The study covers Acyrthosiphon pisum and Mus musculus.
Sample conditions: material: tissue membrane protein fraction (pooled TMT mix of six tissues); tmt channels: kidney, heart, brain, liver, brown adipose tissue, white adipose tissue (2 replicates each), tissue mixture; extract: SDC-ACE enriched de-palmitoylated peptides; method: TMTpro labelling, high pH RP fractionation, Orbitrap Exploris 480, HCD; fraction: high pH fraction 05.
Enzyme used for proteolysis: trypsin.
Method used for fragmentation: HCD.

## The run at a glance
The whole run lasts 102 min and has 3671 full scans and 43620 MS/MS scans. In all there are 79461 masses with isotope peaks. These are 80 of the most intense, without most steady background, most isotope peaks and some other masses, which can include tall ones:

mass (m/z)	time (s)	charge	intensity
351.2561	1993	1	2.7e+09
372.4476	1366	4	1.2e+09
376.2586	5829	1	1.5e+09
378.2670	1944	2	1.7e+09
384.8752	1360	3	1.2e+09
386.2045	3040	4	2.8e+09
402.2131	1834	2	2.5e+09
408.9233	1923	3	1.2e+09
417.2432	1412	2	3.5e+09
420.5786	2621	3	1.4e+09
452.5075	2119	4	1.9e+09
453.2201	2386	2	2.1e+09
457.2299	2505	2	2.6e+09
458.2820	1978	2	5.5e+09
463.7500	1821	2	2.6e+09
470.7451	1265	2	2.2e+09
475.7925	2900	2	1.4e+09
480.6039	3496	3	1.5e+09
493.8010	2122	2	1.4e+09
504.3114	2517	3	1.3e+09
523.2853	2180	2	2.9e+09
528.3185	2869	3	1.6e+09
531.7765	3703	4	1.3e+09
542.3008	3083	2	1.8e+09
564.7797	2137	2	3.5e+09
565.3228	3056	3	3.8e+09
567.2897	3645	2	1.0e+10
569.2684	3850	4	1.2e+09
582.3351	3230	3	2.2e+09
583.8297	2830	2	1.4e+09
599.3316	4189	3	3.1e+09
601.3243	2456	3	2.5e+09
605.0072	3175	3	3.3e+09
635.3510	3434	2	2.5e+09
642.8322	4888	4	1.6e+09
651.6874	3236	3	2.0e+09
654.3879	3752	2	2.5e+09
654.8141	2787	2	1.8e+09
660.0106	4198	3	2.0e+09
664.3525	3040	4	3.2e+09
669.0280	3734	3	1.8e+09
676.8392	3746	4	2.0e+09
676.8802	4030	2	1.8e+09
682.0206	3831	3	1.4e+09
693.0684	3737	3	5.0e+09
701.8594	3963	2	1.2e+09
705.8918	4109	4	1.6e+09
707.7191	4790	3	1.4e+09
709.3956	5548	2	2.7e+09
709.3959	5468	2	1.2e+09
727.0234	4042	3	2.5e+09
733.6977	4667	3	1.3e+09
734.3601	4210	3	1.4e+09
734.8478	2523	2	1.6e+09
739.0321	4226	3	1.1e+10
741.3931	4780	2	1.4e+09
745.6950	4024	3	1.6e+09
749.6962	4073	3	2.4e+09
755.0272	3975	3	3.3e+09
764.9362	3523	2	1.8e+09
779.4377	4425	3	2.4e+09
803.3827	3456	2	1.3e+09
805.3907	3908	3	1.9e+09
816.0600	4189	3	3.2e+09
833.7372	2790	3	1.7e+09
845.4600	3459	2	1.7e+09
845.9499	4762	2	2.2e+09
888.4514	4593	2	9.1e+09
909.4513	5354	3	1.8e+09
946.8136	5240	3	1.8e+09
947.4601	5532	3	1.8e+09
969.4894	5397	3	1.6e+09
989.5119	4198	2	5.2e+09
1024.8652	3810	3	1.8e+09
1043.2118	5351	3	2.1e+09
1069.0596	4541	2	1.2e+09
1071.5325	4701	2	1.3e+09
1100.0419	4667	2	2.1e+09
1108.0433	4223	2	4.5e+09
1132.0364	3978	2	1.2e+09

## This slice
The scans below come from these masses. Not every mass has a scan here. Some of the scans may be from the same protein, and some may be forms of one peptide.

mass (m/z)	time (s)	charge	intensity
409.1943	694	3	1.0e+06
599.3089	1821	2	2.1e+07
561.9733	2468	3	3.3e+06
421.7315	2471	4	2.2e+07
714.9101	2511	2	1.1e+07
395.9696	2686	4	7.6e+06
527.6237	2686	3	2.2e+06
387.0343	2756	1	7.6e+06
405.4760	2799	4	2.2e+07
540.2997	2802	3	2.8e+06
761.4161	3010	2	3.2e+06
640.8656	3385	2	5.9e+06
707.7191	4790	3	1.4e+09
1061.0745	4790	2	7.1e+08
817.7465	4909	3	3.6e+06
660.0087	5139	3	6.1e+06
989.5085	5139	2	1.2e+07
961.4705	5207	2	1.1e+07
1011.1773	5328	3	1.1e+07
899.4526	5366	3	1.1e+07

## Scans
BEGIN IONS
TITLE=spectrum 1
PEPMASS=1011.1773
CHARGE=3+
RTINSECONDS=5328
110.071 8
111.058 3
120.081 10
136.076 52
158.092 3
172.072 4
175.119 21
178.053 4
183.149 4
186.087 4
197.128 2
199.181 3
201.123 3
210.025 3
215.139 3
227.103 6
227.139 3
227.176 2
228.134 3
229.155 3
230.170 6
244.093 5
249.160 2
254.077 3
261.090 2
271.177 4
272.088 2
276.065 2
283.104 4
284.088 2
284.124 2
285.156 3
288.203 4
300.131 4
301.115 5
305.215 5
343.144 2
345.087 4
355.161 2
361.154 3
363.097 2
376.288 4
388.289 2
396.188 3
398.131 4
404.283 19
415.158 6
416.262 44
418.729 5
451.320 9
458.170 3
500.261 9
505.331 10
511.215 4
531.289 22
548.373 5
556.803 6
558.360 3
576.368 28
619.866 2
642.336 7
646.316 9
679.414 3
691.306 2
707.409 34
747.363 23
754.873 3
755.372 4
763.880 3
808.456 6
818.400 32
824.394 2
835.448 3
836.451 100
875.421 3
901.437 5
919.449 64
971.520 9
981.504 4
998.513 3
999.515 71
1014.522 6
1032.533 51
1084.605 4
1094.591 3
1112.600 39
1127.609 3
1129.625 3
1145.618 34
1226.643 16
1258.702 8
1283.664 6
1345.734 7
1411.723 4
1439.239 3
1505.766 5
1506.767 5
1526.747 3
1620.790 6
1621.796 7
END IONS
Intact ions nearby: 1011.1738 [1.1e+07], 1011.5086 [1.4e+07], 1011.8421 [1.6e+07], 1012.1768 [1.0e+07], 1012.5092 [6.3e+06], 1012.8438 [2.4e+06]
Hits:
#1 (+304.21)-VTAMEYLNGQDC(+57.02)SLLLTATDDGAIR, 0.99
Assignments: 136.076 -> imm. Y, 158.092 -> y1-17, 172.072 -> internal-NG, 175.119 -> y1, 186.087 -> internal-GQ, 197.128 -> internal-LT-18, 199.181 -> internal-LL-28, 201.123 -> internal-SL, 215.139 -> internal-LT, 227.176 -> internal-LL, 228.134 -> internal-LN, 244.093 -> internal-QD, 261.090 -> internal-ME, 271.177 -> y2-17, 276.065 -> internal-DC(+57.02), 285.156 -> internal-LNG, 288.203 -> y2, 300.131 -> internal-NGQ, 301.115 -> internal-GQD, 305.215 -> cleaved tag, 343.144 -> internal-C(+57.02)SL-18, 345.087 -> internal-DC(+57.02)S-18, 361.154 -> internal-C(+57.02)SL, 363.097 -> internal-DC(+57.02)S, 376.288 -> a1, 404.283 -> b1, 415.158 -> internal-NGQD, 416.262 -> y4, 505.331 -> b2, 531.289 -> y5, 548.373 -> a3, 558.360 -> b3-18, 576.368 -> b3, 646.316 -> y6, 679.414 -> a4, 707.409 -> b4, 747.363 -> y7, 808.456 -> a5, 818.400 -> y8, 836.451 -> b5, 901.437 -> y9-18, 919.449 -> y9, 971.520 -> a6, 981.504 -> b6-18, 999.515 -> b6, 1014.522 -> y10-18, 1032.533 -> y10, 1084.605 -> a7, 1094.591 -> b7-18, 1112.600 -> b7, 1127.609 -> y11-18, 1145.618 -> y11, 1226.643 -> b8, 1258.702 -> y12, 1283.664 -> b9, 1345.734 -> y13, 1411.723 -> b10, 1505.766 -> y14, 1506.767 -> y14 13C, 1526.747 -> b11, 1620.790 -> y15, 1621.796 -> y15 13C

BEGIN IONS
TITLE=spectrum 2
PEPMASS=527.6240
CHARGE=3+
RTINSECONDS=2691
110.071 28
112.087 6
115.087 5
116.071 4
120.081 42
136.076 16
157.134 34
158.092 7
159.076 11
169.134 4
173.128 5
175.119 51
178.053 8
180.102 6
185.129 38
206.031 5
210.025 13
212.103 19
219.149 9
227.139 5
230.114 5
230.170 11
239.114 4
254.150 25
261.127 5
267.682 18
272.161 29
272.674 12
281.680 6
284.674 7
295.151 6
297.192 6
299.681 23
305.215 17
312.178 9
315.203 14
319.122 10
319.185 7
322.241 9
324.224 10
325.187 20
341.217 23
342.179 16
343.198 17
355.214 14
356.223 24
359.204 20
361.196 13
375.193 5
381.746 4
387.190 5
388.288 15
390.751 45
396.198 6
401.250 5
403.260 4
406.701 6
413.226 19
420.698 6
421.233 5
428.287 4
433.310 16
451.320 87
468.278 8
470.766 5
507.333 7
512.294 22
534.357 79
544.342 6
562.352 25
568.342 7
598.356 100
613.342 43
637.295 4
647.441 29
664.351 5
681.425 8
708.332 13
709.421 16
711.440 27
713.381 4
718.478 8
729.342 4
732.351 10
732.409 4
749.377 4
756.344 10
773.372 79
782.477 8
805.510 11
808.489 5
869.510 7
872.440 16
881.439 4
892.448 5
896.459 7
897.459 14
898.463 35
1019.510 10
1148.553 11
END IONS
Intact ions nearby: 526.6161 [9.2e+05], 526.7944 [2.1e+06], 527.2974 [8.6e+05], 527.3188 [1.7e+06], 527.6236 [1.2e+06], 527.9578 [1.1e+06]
Hits:
#1 (+304.21)-KEFVC(+57.02)TVTHR, 0.85
#2 K(+304.21)EFVC(+57.02)TVTHR, 0.15
Localization is not certain.
Assignments for the first candidate: 110.071 -> imm. H, 112.087 -> imm. R-17, 120.081 -> imm. F, 158.092 -> y1-17, 175.119 -> y1, 272.674 -> b2-18^2, 281.680 -> b2^2, 295.151 -> y2-17, 305.215 -> cleaved tag, 312.178 -> y2, 355.214 -> b3^2, 387.190 -> y6^2, 396.198 -> y3-17, 413.226 -> y3, 433.310 -> b1, 512.294 -> y4, 534.357 -> a2, 544.342 -> b2-18, 562.352 -> b2, 613.342 -> y5, 681.425 -> a3, 709.421 -> b3, 756.344 -> y6-17, 773.372 -> y6, 808.489 -> b4, 872.440 -> y7, 1019.510 -> y8, 1148.553 -> y9

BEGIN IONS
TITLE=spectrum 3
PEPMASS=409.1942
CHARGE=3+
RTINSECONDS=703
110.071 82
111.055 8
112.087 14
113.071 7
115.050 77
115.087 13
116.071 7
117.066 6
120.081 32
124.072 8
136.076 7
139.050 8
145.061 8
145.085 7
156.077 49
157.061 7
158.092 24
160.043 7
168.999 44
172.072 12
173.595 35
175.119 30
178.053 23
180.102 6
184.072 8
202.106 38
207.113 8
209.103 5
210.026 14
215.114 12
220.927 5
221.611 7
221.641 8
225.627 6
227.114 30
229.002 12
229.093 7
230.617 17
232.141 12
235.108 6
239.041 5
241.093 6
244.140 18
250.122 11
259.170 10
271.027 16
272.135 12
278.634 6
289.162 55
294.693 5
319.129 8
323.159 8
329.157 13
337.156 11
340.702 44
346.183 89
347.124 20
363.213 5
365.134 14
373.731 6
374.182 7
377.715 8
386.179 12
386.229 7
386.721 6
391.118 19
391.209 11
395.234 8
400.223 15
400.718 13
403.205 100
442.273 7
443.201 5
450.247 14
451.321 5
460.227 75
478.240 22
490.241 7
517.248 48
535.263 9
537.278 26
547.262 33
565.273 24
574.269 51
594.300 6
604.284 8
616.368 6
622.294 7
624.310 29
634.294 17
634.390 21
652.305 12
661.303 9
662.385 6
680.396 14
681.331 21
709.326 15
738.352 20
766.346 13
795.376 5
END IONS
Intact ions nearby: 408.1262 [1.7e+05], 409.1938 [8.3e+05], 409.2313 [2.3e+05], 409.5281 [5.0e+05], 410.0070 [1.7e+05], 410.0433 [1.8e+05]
Hits:
#1 (+304.21)-WC(+57.02)DNNGR, 0.30
#2 something else, 0.70
Assignments: 112.087 -> imm. R-17, 158.092 -> y1-17, 173.595 -> y3^2, 175.119 -> y1, 215.114 -> y2-17, 230.617 -> y4^2, 232.141 -> y2, 329.157 -> y3-17, 346.183 -> y3, 443.201 -> y4-17, 460.227 -> y4, 738.352 -> a3, 766.346 -> b3

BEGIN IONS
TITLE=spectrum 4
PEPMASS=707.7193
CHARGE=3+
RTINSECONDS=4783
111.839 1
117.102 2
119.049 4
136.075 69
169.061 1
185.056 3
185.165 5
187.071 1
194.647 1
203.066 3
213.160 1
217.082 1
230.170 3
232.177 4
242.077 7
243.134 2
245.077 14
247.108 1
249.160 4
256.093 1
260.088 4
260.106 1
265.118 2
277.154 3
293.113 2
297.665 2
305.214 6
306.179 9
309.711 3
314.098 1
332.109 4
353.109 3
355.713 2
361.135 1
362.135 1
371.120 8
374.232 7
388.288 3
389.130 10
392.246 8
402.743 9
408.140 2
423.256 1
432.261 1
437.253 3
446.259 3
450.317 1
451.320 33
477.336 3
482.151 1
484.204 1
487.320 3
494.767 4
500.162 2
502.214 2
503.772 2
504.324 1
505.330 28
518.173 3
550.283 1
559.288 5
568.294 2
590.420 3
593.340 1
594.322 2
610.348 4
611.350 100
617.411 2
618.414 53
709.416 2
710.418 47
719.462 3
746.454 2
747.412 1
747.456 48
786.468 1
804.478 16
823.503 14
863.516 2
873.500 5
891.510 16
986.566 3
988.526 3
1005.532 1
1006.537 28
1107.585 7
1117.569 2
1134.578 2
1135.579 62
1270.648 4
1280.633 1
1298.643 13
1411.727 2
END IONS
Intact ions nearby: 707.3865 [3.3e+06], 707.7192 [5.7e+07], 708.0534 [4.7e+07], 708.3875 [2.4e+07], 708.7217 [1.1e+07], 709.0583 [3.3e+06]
Hits:
#1 (+304.21)-SILEGSDEYLVC(+57.02)K(+304.21), 0.99
Assignments: 136.075 -> imm. Y, 169.061 -> internal-EG-18, 185.056 -> internal-SD-18, 185.165 -> internal-LV-28, 187.071 -> internal-EG, 203.066 -> internal-SD, 213.160 -> internal-LV, 217.082 -> internal-DE-28, 242.077 -> internal-GSD-18, 243.134 -> internal-LE, 245.077 -> internal-DE, 249.160 -> internal-YL-28, 260.088 -> internal-GSD, 260.106 -> internal-VC(+57.02), 265.118 -> internal-EY-28, 277.154 -> internal-YL, 293.113 -> internal-EY, 297.665 -> y2-17^2, 305.214 -> cleaved tag, 306.179 -> y2^2, 314.098 -> internal-SDE-18, 332.109 -> internal-SDE, 355.713 -> y3^2, 389.130 -> internal-EGSD, 392.246 -> b1, 408.140 -> internal-DEY, 451.320 -> y1, 477.336 -> a2, 487.320 -> b2-18, 505.330 -> b2, 590.420 -> a3, 593.340 -> y2-18, 594.322 -> y2-17, 611.350 -> y2, 618.414 -> b3, 710.418 -> y3, 719.462 -> a4, 747.456 -> b4, 786.468 -> b5-18, 804.478 -> b5, 823.503 -> y4, 863.516 -> a6, 873.500 -> b6-18, 891.510 -> b6, 986.566 -> y5, 988.526 -> b7-18, 1006.537 -> b7, 1107.585 -> a8, 1117.569 -> b8-18, 1135.579 -> b8, 1270.648 -> a9, 1280.633 -> b9-18, 1298.643 -> b9, 1411.727 -> b10

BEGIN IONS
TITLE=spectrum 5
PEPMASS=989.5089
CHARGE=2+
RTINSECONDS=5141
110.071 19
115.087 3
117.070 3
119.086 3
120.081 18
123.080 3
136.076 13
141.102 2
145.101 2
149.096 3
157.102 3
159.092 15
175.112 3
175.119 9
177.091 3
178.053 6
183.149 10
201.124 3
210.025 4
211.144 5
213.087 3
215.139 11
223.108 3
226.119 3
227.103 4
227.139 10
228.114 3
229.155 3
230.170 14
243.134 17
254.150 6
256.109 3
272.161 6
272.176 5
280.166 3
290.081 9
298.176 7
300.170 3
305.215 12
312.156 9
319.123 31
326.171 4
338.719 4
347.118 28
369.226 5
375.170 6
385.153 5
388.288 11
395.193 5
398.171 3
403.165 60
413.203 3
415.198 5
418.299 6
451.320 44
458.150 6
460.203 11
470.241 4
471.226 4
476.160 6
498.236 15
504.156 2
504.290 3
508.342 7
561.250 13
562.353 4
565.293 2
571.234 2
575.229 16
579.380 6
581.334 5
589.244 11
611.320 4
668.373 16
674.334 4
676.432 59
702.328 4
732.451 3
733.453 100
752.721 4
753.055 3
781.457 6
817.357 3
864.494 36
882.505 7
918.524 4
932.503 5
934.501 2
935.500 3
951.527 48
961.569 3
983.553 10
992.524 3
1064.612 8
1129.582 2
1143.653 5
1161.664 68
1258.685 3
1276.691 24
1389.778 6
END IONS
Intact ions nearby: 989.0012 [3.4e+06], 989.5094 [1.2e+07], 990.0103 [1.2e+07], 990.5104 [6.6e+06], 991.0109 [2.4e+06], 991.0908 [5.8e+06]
Hits:
#1 LEC(+57.02)WIDPLSMGPQK(+304.21), 0.99
Assignments: 159.092 -> imm. W, 183.149 -> internal-PL-28, 201.124 -> internal-LS, 211.144 -> internal-PL, 213.087 -> internal-DP, 215.139 -> a2, 226.119 -> internal-PQ, 243.134 -> b2, 272.176 -> internal-WI-28, 280.166 -> internal-PLS-18, 290.081 -> internal-EC(+57.02), 298.176 -> internal-PLS, 300.170 -> internal-WI, 305.215 -> cleaved tag, 319.123 -> internal-C(+57.02)W-28, 326.171 -> internal-IDP, 347.118 -> internal-C(+57.02)W, 375.170 -> a3, 385.153 -> b3-18, 403.165 -> b3, 413.203 -> internal-DPLS, 415.198 -> internal-WID, 451.320 -> y1, 458.150 -> internal-EC(+57.02)W-18, 460.203 -> internal-C(+57.02)WI, 476.160 -> internal-EC(+57.02)W, 561.250 -> a4, 562.353 -> y2-17, 571.234 -> b4-18, 575.229 -> internal-C(+57.02)WID, 579.380 -> y2, 581.334 -> y8^2, 589.244 -> b4, 674.334 -> a5, 676.432 -> y3, 702.328 -> b5, 733.453 -> y4, 817.357 -> b6, 864.494 -> y5, 934.501 -> y6-17, 935.500 -> y6-17 13C, 951.527 -> y6, 1064.612 -> y7, 1143.653 -> y8-18, 1161.664 -> y8, 1258.685 -> y9-18, 1276.691 -> y9, 1389.778 -> y10

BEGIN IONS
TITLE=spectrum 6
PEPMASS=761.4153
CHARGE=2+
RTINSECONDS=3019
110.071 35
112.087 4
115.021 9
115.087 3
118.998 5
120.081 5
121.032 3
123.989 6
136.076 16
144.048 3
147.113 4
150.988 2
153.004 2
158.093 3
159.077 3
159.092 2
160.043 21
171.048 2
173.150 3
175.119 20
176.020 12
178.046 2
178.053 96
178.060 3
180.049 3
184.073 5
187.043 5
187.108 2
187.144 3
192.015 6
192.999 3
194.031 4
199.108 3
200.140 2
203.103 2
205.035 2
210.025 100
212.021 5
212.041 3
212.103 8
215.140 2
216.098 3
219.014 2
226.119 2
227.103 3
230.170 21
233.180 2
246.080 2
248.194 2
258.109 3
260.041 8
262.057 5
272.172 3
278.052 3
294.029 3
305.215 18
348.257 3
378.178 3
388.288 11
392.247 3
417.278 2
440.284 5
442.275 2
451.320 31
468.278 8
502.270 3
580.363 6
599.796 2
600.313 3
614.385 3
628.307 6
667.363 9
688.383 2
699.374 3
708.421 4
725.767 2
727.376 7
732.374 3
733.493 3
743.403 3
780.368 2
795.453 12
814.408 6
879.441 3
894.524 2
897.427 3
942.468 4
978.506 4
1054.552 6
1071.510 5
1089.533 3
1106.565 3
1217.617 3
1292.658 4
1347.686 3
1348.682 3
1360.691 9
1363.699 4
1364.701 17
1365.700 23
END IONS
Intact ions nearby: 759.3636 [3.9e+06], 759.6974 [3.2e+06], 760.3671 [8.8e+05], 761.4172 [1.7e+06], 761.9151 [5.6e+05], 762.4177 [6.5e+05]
Hits:
#1 (+304.21)-YC(+57.02)VSQEK(+304.21), 0.99
Assignments: 136.076 -> imm. Y, 305.215 -> cleaved tag, 440.284 -> a1, 451.320 -> y1, 468.278 -> b1, 580.363 -> y2, 600.313 -> a2, 628.307 -> b2, 708.421 -> y3, 727.376 -> b3, 795.453 -> y4, 814.408 -> b4, 894.524 -> y5, 942.468 -> b5, 1054.552 -> y6, 1071.510 -> b6

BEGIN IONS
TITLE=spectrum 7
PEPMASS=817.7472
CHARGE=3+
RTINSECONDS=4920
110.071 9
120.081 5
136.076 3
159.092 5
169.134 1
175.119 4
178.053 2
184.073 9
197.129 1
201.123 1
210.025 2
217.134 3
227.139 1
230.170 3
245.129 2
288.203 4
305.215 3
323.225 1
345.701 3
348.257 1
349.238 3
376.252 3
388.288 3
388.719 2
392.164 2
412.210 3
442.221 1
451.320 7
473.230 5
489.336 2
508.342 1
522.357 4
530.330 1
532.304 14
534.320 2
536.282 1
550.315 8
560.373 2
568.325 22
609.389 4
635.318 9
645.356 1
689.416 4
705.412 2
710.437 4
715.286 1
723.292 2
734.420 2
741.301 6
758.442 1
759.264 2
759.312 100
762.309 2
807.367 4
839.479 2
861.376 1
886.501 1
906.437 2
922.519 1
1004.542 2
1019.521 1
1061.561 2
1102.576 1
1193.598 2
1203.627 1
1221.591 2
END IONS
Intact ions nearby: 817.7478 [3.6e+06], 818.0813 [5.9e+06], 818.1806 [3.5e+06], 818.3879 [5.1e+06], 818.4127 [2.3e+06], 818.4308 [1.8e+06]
Hits:
#1 (+304.21)-ALAEEWGC(+57.02)PFM(+15.99)ETSAK(+304.21), 0.99
Assignments: 120.081 -> imm. F, 159.092 -> imm. W, 305.215 -> cleaved tag, 348.257 -> a1, 376.252 -> b1, 451.320 -> y1, 489.336 -> b2, 522.357 -> y2, 560.373 -> b3, 609.389 -> y3, 689.416 -> b4, 710.437 -> y4, 839.479 -> y5, 922.519 -> y6-64, 1004.542 -> b6, 1061.561 -> b7, 1193.598 -> a8, 1221.591 -> b8

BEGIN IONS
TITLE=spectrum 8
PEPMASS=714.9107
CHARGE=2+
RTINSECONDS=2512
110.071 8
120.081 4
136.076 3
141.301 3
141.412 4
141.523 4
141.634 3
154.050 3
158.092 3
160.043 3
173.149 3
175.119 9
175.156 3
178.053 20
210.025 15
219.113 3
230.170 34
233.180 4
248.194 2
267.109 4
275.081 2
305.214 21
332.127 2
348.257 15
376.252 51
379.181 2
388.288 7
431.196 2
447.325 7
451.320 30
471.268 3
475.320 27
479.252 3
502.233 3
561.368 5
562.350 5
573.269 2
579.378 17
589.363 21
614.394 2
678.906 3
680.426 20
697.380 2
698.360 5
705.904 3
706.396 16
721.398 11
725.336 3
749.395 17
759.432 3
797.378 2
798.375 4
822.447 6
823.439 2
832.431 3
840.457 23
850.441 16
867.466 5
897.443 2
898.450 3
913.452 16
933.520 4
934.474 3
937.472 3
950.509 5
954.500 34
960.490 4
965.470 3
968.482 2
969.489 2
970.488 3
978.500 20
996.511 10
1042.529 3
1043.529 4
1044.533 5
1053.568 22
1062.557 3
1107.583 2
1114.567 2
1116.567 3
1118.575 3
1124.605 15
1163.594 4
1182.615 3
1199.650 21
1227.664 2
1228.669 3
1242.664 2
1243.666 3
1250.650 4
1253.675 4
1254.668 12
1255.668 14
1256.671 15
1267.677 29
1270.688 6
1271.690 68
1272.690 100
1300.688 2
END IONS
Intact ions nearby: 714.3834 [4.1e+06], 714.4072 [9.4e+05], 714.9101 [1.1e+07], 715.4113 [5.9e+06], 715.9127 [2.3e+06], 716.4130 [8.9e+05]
Hits:
#1 (+304.21)-AVNC(+57.02)TQK(+304.21), 0.99
Assignments: 305.214 -> cleaved tag, 348.257 -> a1, 376.252 -> b1, 447.325 -> a2, 451.320 -> y1, 475.320 -> b2, 561.368 -> a3, 562.350 -> y2-17, 579.378 -> y2, 589.363 -> b3, 680.426 -> y3, 705.904 -> precursor-18^2, 706.396 -> precursor-17^2, 721.398 -> a4, 749.395 -> b4, 822.447 -> y4-18, 832.431 -> b5-18, 840.457 -> y4, 850.441 -> b5, 937.472 -> y5-17, 950.509 -> a6, 954.500 -> y5, 960.490 -> b6-18, 978.500 -> b6, 1053.568 -> y6

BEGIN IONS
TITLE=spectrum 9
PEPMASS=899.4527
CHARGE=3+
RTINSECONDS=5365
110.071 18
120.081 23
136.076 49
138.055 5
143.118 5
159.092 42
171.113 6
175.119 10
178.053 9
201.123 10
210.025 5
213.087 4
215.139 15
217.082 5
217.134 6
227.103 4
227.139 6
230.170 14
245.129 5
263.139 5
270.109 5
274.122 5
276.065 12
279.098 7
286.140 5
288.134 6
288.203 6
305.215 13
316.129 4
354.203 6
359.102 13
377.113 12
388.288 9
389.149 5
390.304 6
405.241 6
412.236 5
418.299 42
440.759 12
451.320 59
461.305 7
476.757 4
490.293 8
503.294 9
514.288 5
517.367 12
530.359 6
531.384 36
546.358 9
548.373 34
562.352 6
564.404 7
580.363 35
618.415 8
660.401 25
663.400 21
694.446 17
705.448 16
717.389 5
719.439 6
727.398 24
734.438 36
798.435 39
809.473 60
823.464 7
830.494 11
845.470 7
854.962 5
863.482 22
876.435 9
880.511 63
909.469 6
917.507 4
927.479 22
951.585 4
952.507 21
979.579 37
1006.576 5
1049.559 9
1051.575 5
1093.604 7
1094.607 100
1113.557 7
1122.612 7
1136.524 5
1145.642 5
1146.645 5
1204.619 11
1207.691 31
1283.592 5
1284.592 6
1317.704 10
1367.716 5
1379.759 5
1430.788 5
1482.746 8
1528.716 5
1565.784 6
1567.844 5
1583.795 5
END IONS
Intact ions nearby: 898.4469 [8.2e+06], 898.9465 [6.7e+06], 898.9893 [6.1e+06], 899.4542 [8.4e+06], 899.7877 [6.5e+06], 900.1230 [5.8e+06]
Hits:
#1 (+304.21)-LIYDAVDIC(+57.02)DTWEAM(+15.99)EK(+304.21), 0.99
Assignments: 136.076 -> imm. Y, 143.118 -> internal-AV-28, 159.092 -> imm. W, 171.113 -> internal-AV, 217.082 -> internal-DT, 274.122 -> internal-IC(+57.02), 276.065 -> internal-C(+57.02)D, 279.098 -> internal-YD, 286.140 -> internal-DAV, 288.134 -> internal-TW, 305.215 -> cleaved tag, 316.129 -> internal-WE, 359.102 -> internal-C(+57.02)DT-18, 377.113 -> internal-C(+57.02)DT, 389.149 -> internal-DIC(+57.02), 390.304 -> a1, 418.299 -> b1, 451.320 -> y1, 531.384 -> b2, 562.352 -> y2-18, 580.363 -> y2, 663.400 -> y3-64, 694.446 -> b3, 727.398 -> y3, 734.438 -> y4-64, 798.435 -> y4, 809.473 -> b4, 863.482 -> y5-64, 880.511 -> b5, 909.469 -> y5-18, 927.479 -> y5, 951.585 -> a6, 979.579 -> b6, 1049.559 -> y6-64, 1094.607 -> b7, 1113.557 -> y6, 1207.691 -> b8, 1367.716 -> b9, 1482.746 -> b10, 1565.784 -> b11-18, 1583.795 -> b11

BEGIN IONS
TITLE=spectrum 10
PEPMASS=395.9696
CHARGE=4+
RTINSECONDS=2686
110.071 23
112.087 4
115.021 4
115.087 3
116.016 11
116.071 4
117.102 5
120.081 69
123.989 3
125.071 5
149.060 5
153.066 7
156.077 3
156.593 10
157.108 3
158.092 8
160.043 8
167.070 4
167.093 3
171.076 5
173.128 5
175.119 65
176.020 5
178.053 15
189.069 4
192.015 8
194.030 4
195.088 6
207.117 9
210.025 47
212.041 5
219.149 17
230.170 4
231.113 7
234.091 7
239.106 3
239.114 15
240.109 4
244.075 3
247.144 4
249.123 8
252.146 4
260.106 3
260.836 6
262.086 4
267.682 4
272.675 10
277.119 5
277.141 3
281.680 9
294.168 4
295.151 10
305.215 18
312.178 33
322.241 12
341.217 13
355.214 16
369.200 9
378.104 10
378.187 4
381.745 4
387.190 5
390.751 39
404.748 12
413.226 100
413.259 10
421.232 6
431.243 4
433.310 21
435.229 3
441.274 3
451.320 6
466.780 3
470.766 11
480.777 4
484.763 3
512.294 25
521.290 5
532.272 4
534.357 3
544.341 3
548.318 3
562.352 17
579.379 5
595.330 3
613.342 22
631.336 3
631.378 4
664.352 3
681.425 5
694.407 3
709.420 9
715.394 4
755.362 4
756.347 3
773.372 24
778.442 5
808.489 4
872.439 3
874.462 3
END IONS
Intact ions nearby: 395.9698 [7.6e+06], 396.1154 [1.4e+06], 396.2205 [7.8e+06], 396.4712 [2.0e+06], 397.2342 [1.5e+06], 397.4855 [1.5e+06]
The same neutral mass as scan 2, at another charge and at about the same time. Recurring here: scan 2's y1, y2, y3, y4, y5, y6, y6^2 and y7.
Hits:
#1 (+304.21)-KEFVC(+57.02)TVTHR, 0.95
Assignments: 110.071 -> imm. H, 112.087 -> imm. R-17, 120.081 -> imm. F, 156.593 -> y2^2, 157.108 -> y1-18, 158.092 -> y1-17, 175.119 -> y1, 207.117 -> y3^2, 219.149 -> internal-FV-28, 234.091 -> internal-C(+57.02)T-28, 239.114 -> internal-TH, 244.075 -> internal-C(+57.02)T-18, 247.144 -> internal-FV, 249.123 -> internal-EF-28, 260.106 -> internal-VC(+57.02), 262.086 -> internal-C(+57.02)T, 272.675 -> b2-18^2, 277.119 -> internal-EF, 281.680 -> b2^2, 294.168 -> y2-18, 295.151 -> y2-17, 305.215 -> cleaved tag, 312.178 -> y2, 355.214 -> b3^2, 378.187 -> y6-18^2, 387.190 -> y6^2, 404.748 -> b4^2, 413.226 -> y3, 433.310 -> b1, 484.763 -> b5^2, 512.294 -> y4, 534.357 -> a2, 544.341 -> b2-18, 562.352 -> b2, 595.330 -> y5-18, 613.342 -> y5, 681.425 -> a3, 709.420 -> b3, 755.362 -> y6-18, 756.347 -> y6-17, 773.372 -> y6, 808.489 -> b4, 872.439 -> y7

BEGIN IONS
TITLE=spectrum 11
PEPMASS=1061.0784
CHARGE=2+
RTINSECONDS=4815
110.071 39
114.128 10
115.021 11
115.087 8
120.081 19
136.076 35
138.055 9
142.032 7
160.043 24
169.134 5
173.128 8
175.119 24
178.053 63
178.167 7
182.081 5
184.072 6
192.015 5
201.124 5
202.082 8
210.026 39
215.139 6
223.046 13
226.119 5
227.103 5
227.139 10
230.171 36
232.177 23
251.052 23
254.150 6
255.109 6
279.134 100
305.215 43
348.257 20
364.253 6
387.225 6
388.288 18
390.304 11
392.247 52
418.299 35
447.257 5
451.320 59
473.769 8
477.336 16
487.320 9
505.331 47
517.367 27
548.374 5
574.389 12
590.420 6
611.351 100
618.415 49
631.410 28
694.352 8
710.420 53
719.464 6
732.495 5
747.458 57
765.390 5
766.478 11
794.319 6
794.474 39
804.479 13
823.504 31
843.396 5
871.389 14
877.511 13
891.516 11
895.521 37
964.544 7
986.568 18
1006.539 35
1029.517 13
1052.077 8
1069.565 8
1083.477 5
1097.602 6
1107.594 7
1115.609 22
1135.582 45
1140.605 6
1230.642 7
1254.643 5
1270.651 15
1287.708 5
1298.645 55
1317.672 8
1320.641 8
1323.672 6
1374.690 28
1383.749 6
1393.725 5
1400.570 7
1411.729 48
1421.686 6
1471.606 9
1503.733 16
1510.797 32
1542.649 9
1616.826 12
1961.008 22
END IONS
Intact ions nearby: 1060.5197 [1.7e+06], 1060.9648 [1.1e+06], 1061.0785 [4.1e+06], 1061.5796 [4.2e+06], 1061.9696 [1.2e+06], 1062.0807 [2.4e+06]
Same neutral mass as scan 4, in a different charge state. The peaks in common include scan 4's b8, b9, b10, y1, y2, y3, y4 and y5.
Hits:
#1 (+304.21)-SILEGSDEYLVC(+57.02)K(+304.21), 0.99
Assignments: 136.076 -> imm. Y, 305.215 -> cleaved tag, 364.253 -> a1, 392.247 -> b1, 451.320 -> y1, 477.336 -> a2, 487.320 -> b2-18, 505.331 -> b2, 590.420 -> a3, 611.351 -> y2, 618.415 -> b3, 710.420 -> y3, 719.464 -> a4, 747.458 -> b4, 804.479 -> b5, 823.504 -> y4, 891.516 -> b6, 986.568 -> y5, 1006.539 -> b7, 1052.077 -> precursor-18^2, 1097.602 -> y6-18, 1107.594 -> a8, 1115.609 -> y6, 1135.582 -> b8, 1230.642 -> y7, 1270.651 -> a9, 1298.645 -> b9, 1317.672 -> y8, 1374.690 -> y9, 1393.725 -> b10-18, 1411.729 -> b10, 1503.733 -> y10, 1510.797 -> b11, 1616.826 -> y11

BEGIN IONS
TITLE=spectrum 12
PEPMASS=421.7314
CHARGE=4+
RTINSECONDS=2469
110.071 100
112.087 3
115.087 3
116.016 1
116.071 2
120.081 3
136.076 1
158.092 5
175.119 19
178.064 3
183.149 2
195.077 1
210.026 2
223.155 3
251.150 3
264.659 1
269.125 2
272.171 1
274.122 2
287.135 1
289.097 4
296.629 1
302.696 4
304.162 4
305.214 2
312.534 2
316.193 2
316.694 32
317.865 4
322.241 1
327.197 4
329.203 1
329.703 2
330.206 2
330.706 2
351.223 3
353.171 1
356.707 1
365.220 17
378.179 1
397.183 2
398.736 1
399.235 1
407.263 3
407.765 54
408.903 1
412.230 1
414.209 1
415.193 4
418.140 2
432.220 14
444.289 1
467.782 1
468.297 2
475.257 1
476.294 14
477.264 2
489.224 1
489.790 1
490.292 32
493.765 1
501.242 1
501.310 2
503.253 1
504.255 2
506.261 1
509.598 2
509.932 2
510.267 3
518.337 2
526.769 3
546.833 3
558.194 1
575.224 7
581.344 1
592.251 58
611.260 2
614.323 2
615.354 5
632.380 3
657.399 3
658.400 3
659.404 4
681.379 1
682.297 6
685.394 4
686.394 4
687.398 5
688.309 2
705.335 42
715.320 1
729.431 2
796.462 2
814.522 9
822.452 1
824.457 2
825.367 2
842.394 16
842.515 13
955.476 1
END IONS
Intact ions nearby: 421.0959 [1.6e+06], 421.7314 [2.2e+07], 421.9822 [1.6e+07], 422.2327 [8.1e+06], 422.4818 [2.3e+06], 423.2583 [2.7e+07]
Hits:
#1 (+304.21)-RGNPLHLC(+57.02)QER, 0.99
Assignments: 110.071 -> imm. H, 112.087 -> imm. R-17, 158.092 -> y1-17, 175.119 -> y1, 223.155 -> internal-LH-28, 251.150 -> internal-LH, 269.125 -> internal-GNP, 274.122 -> internal-LC(+57.02), 287.135 -> y2-17, 289.097 -> internal-C(+57.02)Q, 296.629 -> y4^2, 304.162 -> y2, 305.214 -> cleaved tag, 316.694 -> b3^2, 327.197 -> b6^3, 353.171 -> y5^2, 356.707 -> b4-17^2, 365.220 -> b4^2, 414.209 -> y3-18, 415.193 -> y3-17, 418.140 -> internal-C(+57.02)QE, 432.220 -> y3, 490.292 -> b6^2, 501.310 -> b2-17, 518.337 -> b2, 526.769 -> y8^2, 546.833 -> b7^2, 575.224 -> y4-17, 592.251 -> y4, 615.354 -> b3-17, 632.380 -> b3, 688.309 -> y5-17, 705.335 -> y5, 729.431 -> b4, 814.522 -> a5, 825.367 -> y6-17, 842.394 -> y6, 842.515 -> b5, 955.476 -> y7

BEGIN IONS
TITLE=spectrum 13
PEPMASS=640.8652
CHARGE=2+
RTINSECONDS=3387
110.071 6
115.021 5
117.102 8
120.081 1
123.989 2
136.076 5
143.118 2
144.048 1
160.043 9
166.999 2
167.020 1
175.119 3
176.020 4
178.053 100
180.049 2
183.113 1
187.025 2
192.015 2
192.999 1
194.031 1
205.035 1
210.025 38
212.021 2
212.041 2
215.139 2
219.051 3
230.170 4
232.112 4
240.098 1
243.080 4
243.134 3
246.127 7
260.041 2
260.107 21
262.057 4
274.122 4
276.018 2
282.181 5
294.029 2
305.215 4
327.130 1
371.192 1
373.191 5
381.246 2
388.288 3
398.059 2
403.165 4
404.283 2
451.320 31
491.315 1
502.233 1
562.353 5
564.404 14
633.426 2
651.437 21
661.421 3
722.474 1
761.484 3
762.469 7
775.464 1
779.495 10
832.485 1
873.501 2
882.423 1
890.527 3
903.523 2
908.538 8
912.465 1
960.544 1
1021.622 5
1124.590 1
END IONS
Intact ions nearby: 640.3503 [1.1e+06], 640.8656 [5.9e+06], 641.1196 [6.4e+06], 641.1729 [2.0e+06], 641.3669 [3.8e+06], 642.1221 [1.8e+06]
Hits:
#1 VC(+57.02)LEQSLK(+304.21), 0.99
Assignments: 232.112 -> a2, 260.107 -> b2, 305.215 -> cleaved tag, 371.192 -> internal-LEQ, 373.191 -> b3, 381.246 -> y4-18^2, 403.165 -> internal-C(+57.02)LE, 451.320 -> y1, 502.233 -> b4, 564.404 -> y2, 633.426 -> y3-18, 651.437 -> y3, 761.484 -> y4-18, 762.469 -> y4-17, 779.495 -> y4, 890.527 -> y5-18, 908.538 -> y5, 1021.622 -> y6

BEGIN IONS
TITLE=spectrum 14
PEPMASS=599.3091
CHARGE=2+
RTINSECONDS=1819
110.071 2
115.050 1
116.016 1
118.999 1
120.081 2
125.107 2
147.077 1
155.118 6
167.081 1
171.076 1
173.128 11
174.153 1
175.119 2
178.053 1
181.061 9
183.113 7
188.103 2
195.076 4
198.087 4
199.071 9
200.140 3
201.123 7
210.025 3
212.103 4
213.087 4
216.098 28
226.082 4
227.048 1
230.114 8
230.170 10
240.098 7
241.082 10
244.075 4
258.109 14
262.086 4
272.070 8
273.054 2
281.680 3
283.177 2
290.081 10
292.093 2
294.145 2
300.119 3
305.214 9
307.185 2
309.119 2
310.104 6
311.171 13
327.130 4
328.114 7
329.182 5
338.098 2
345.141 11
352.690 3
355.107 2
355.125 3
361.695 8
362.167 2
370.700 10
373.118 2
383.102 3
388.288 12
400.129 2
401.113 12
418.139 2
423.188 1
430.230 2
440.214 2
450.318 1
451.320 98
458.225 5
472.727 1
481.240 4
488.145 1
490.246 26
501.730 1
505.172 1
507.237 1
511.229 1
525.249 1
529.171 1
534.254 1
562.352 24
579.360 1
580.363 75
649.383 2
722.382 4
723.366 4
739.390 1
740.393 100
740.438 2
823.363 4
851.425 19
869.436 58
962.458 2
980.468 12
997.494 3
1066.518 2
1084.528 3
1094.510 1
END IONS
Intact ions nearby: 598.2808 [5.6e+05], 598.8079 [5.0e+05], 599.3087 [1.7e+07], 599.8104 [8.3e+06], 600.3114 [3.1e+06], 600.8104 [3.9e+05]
Hits:
#1 LSQEC(+57.02)EK(+304.21), 0.99
Assignments: 173.128 -> a2, 183.113 -> b2-18, 188.103 -> internal-SQ-28, 198.087 -> internal-SQ-18, 201.123 -> b2, 216.098 -> internal-SQ, 230.114 -> internal-QE-28, 240.098 -> internal-QE-18, 258.109 -> internal-QE, 262.086 -> internal-EC(+57.02)-28, 272.070 -> internal-EC(+57.02)-18, 290.081 -> internal-EC(+57.02), 305.214 -> cleaved tag, 311.171 -> b3-18, 327.130 -> internal-SQE-18, 329.182 -> b3, 345.141 -> internal-SQE, 400.129 -> internal-QEC(+57.02)-18, 418.139 -> internal-QEC(+57.02), 430.230 -> a4, 440.214 -> b4-18, 451.320 -> y1, 458.225 -> b4, 490.246 -> y5-18^2, 505.172 -> internal-SQEC(+57.02), 534.254 -> y6-17^2, 562.352 -> y2-18, 580.363 -> y2, 722.382 -> y3-18, 723.366 -> y3-17, 740.393 -> y3, 851.425 -> y4-18, 869.436 -> y4, 980.468 -> y5-17, 997.494 -> y5, 1066.518 -> y6-18, 1084.528 -> y6

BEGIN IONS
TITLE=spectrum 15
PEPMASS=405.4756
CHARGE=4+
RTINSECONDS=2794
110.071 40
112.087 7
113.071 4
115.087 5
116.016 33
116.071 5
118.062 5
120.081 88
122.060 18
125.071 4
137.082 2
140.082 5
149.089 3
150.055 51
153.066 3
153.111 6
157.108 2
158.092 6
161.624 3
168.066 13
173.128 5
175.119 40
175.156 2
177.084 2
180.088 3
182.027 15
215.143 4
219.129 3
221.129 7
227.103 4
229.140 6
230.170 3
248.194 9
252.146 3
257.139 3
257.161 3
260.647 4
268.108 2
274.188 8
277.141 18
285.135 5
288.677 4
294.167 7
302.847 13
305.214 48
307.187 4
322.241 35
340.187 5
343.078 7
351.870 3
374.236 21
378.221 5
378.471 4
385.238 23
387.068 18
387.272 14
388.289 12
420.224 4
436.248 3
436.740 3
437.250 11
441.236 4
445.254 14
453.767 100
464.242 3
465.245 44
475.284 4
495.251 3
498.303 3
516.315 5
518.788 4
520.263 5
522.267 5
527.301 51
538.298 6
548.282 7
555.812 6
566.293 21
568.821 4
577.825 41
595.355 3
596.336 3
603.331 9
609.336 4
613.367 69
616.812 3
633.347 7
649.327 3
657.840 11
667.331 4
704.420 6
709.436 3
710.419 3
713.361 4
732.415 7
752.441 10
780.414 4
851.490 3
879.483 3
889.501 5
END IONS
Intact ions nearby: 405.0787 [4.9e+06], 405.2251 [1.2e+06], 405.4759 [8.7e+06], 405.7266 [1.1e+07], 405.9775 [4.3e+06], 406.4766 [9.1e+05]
Hits:
#1 (+304.21)-C(+57.02)TFHRPELVR, 0.99
Assignments: 110.071 -> imm. H, 112.087 -> imm. R-17, 120.081 -> imm. F, 157.108 -> y1-18, 158.092 -> y1-17, 175.119 -> y1, 227.103 -> internal-PE, 257.139 -> internal-FH-28, 257.161 -> y6^3, 274.188 -> y2, 285.135 -> internal-FH, 294.167 -> internal-HR, 302.847 -> y7^3, 305.214 -> cleaved tag, 307.187 -> y5^2, 340.187 -> internal-PEL, 351.870 -> y8^3, 385.238 -> y6^2, 387.272 -> y3, 437.250 -> a1, 441.236 -> internal-FHR, 445.254 -> y7-17^2, 453.767 -> y7^2, 465.245 -> b1, 495.251 -> b5-17^2, 498.303 -> y4-18, 516.315 -> y4, 518.788 -> y8-17^2, 520.263 -> internal-HRPE, 527.301 -> y8^2, 538.298 -> a2, 548.282 -> b2-18, 566.293 -> b2, 568.821 -> y9-18^2, 577.825 -> y9^2, 595.355 -> y5-18, 596.336 -> y5-17, 613.367 -> y5, 616.812 -> b7^2, 713.361 -> b3, 752.441 -> y6-17, 889.501 -> y7-17

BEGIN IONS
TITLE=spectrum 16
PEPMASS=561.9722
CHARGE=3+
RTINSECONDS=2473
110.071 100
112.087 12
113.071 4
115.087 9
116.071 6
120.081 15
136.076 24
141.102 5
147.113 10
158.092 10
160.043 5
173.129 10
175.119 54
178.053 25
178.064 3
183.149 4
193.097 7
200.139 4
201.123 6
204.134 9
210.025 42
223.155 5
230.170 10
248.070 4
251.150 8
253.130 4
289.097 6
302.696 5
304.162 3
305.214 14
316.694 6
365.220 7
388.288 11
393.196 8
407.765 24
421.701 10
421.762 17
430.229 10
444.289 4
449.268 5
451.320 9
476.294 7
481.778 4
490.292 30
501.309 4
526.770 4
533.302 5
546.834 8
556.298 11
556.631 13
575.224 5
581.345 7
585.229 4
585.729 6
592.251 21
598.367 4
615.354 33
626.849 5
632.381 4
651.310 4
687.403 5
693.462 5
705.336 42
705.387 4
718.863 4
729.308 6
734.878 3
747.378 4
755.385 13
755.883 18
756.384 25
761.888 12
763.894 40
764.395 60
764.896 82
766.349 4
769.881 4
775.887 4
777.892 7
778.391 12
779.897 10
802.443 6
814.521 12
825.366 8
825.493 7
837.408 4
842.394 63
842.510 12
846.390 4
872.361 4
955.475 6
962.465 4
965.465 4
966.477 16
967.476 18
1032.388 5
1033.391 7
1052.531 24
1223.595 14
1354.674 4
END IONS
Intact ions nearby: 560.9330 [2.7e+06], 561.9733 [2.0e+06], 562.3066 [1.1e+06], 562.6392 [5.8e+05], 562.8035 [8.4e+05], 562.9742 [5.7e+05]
Same neutral mass as scan 12, at another charge and at about the same time. Shared peaks include scan 12's b7^2, y1, y2, y4, y5, y6, y7 and y8^2.
Hits:
#1 (+304.21)-RGNPLHLC(+57.02)QER, 0.99
Assignments: 110.071 -> imm. H, 112.087 -> imm. R-17, 158.092 -> y1-17, 175.119 -> y1, 223.155 -> internal-LH-28, 251.150 -> internal-LH, 289.097 -> internal-C(+57.02)Q, 304.162 -> y2, 305.214 -> cleaved tag, 316.694 -> b3^2, 365.220 -> b4^2, 421.701 -> y6^2, 421.762 -> b5^2, 481.778 -> b6-17^2, 490.292 -> b6^2, 501.309 -> b2-17, 526.770 -> y8^2, 546.834 -> b7^2, 556.298 -> precursor-17^3, 556.631 -> precursor-17^3 13C, 575.224 -> y4-17, 592.251 -> y4, 615.354 -> b3-17, 626.849 -> b8^2, 632.381 -> b3, 705.336 -> y5, 814.521 -> a5, 825.366 -> y6-17, 825.493 -> b5-17, 842.394 -> y6, 842.510 -> b5, 955.475 -> y7, 1052.531 -> y8, 1223.595 -> y10

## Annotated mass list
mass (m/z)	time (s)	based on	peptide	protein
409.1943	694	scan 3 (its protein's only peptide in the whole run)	(+304.21)-WC(+57.02)DNNGR (only a guess)	SAM domain-containing protein (A0A8R1ZZ86), if the peptide is right (rests on one peptide)
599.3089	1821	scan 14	LSQEC(+57.02)EK(+304.21)	Hspa4
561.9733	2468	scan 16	(+304.21)-RGNPLHLC(+57.02)QER	Ubr2
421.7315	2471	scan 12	(+304.21)-RGNPLHLC(+57.02)QER	Ubr2
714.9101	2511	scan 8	(+304.21)-AVNC(+57.02)TQK(+304.21)	Ubr2
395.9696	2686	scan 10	(+304.21)-KEFVC(+57.02)TVTHR	Ighm
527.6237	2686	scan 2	(+304.21)-KEFVC(+57.02)TVTHR (site uncertain)	Ighm
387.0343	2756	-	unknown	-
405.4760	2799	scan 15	(+304.21)-C(+57.02)TFHRPELVR	Akr1c6
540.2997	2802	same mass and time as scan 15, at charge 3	(+304.21)-C(+57.02)TFHRPELVR	Akr1c6
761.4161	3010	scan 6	(+304.21)-YC(+57.02)VSQEK(+304.21)	Ubr2
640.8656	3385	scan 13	VC(+57.02)LEQSLK(+304.21)	Akr1c6
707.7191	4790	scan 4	(+304.21)-SILEGSDEYLVC(+57.02)K(+304.21)	Ighm
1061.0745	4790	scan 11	(+304.21)-SILEGSDEYLVC(+57.02)K(+304.21)	Ighm
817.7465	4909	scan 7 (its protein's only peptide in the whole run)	(+304.21)-ALAEEWGC(+57.02)PFM(+15.99)ETSAK(+304.21)	Rap2a (rests on one peptide)
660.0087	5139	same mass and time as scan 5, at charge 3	LEC(+57.02)WIDPLSMGPQK(+304.21)	Rptor
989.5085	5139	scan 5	LEC(+57.02)WIDPLSMGPQK(+304.21)	Rptor
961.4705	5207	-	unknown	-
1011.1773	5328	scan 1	(+304.21)-VTAMEYLNGQDC(+57.02)SLLLTATDDGAIR	Rptor
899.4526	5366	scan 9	(+304.21)-LIYDAVDIC(+57.02)DTWEAM(+15.99)EK(+304.21)	Akr1c6

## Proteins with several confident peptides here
- Scans 1 and 5: 2 peptides of Regulatory-associated protein of mTOR (Rptor, Q8K4Q0). These scans cover residues 84-97 and 1070-1094 of its 1335 residues.
- Scans 2, 4, 10 and 11: 2 peptides of Immunoglobulin heavy constant mu (Ighm, P01872). These scans cover residues 77-89 and 300-309 of its 454 residues.
- Scans 6, 8, 12 and 16: 3 peptides of E3 ubiquitin-protein ligase UBR2 (Ubr2, Q6WKZ8). These scans cover residues 249-255, 601-607 and 1710-1720 of its 1755 residues.
- Scans 9, 13 and 15: 3 peptides of Estradiol 17 beta-dehydrogenase 5 (Akr1c6, P70694). These scans cover residues 87-104 and 137-153 of its 323 residues.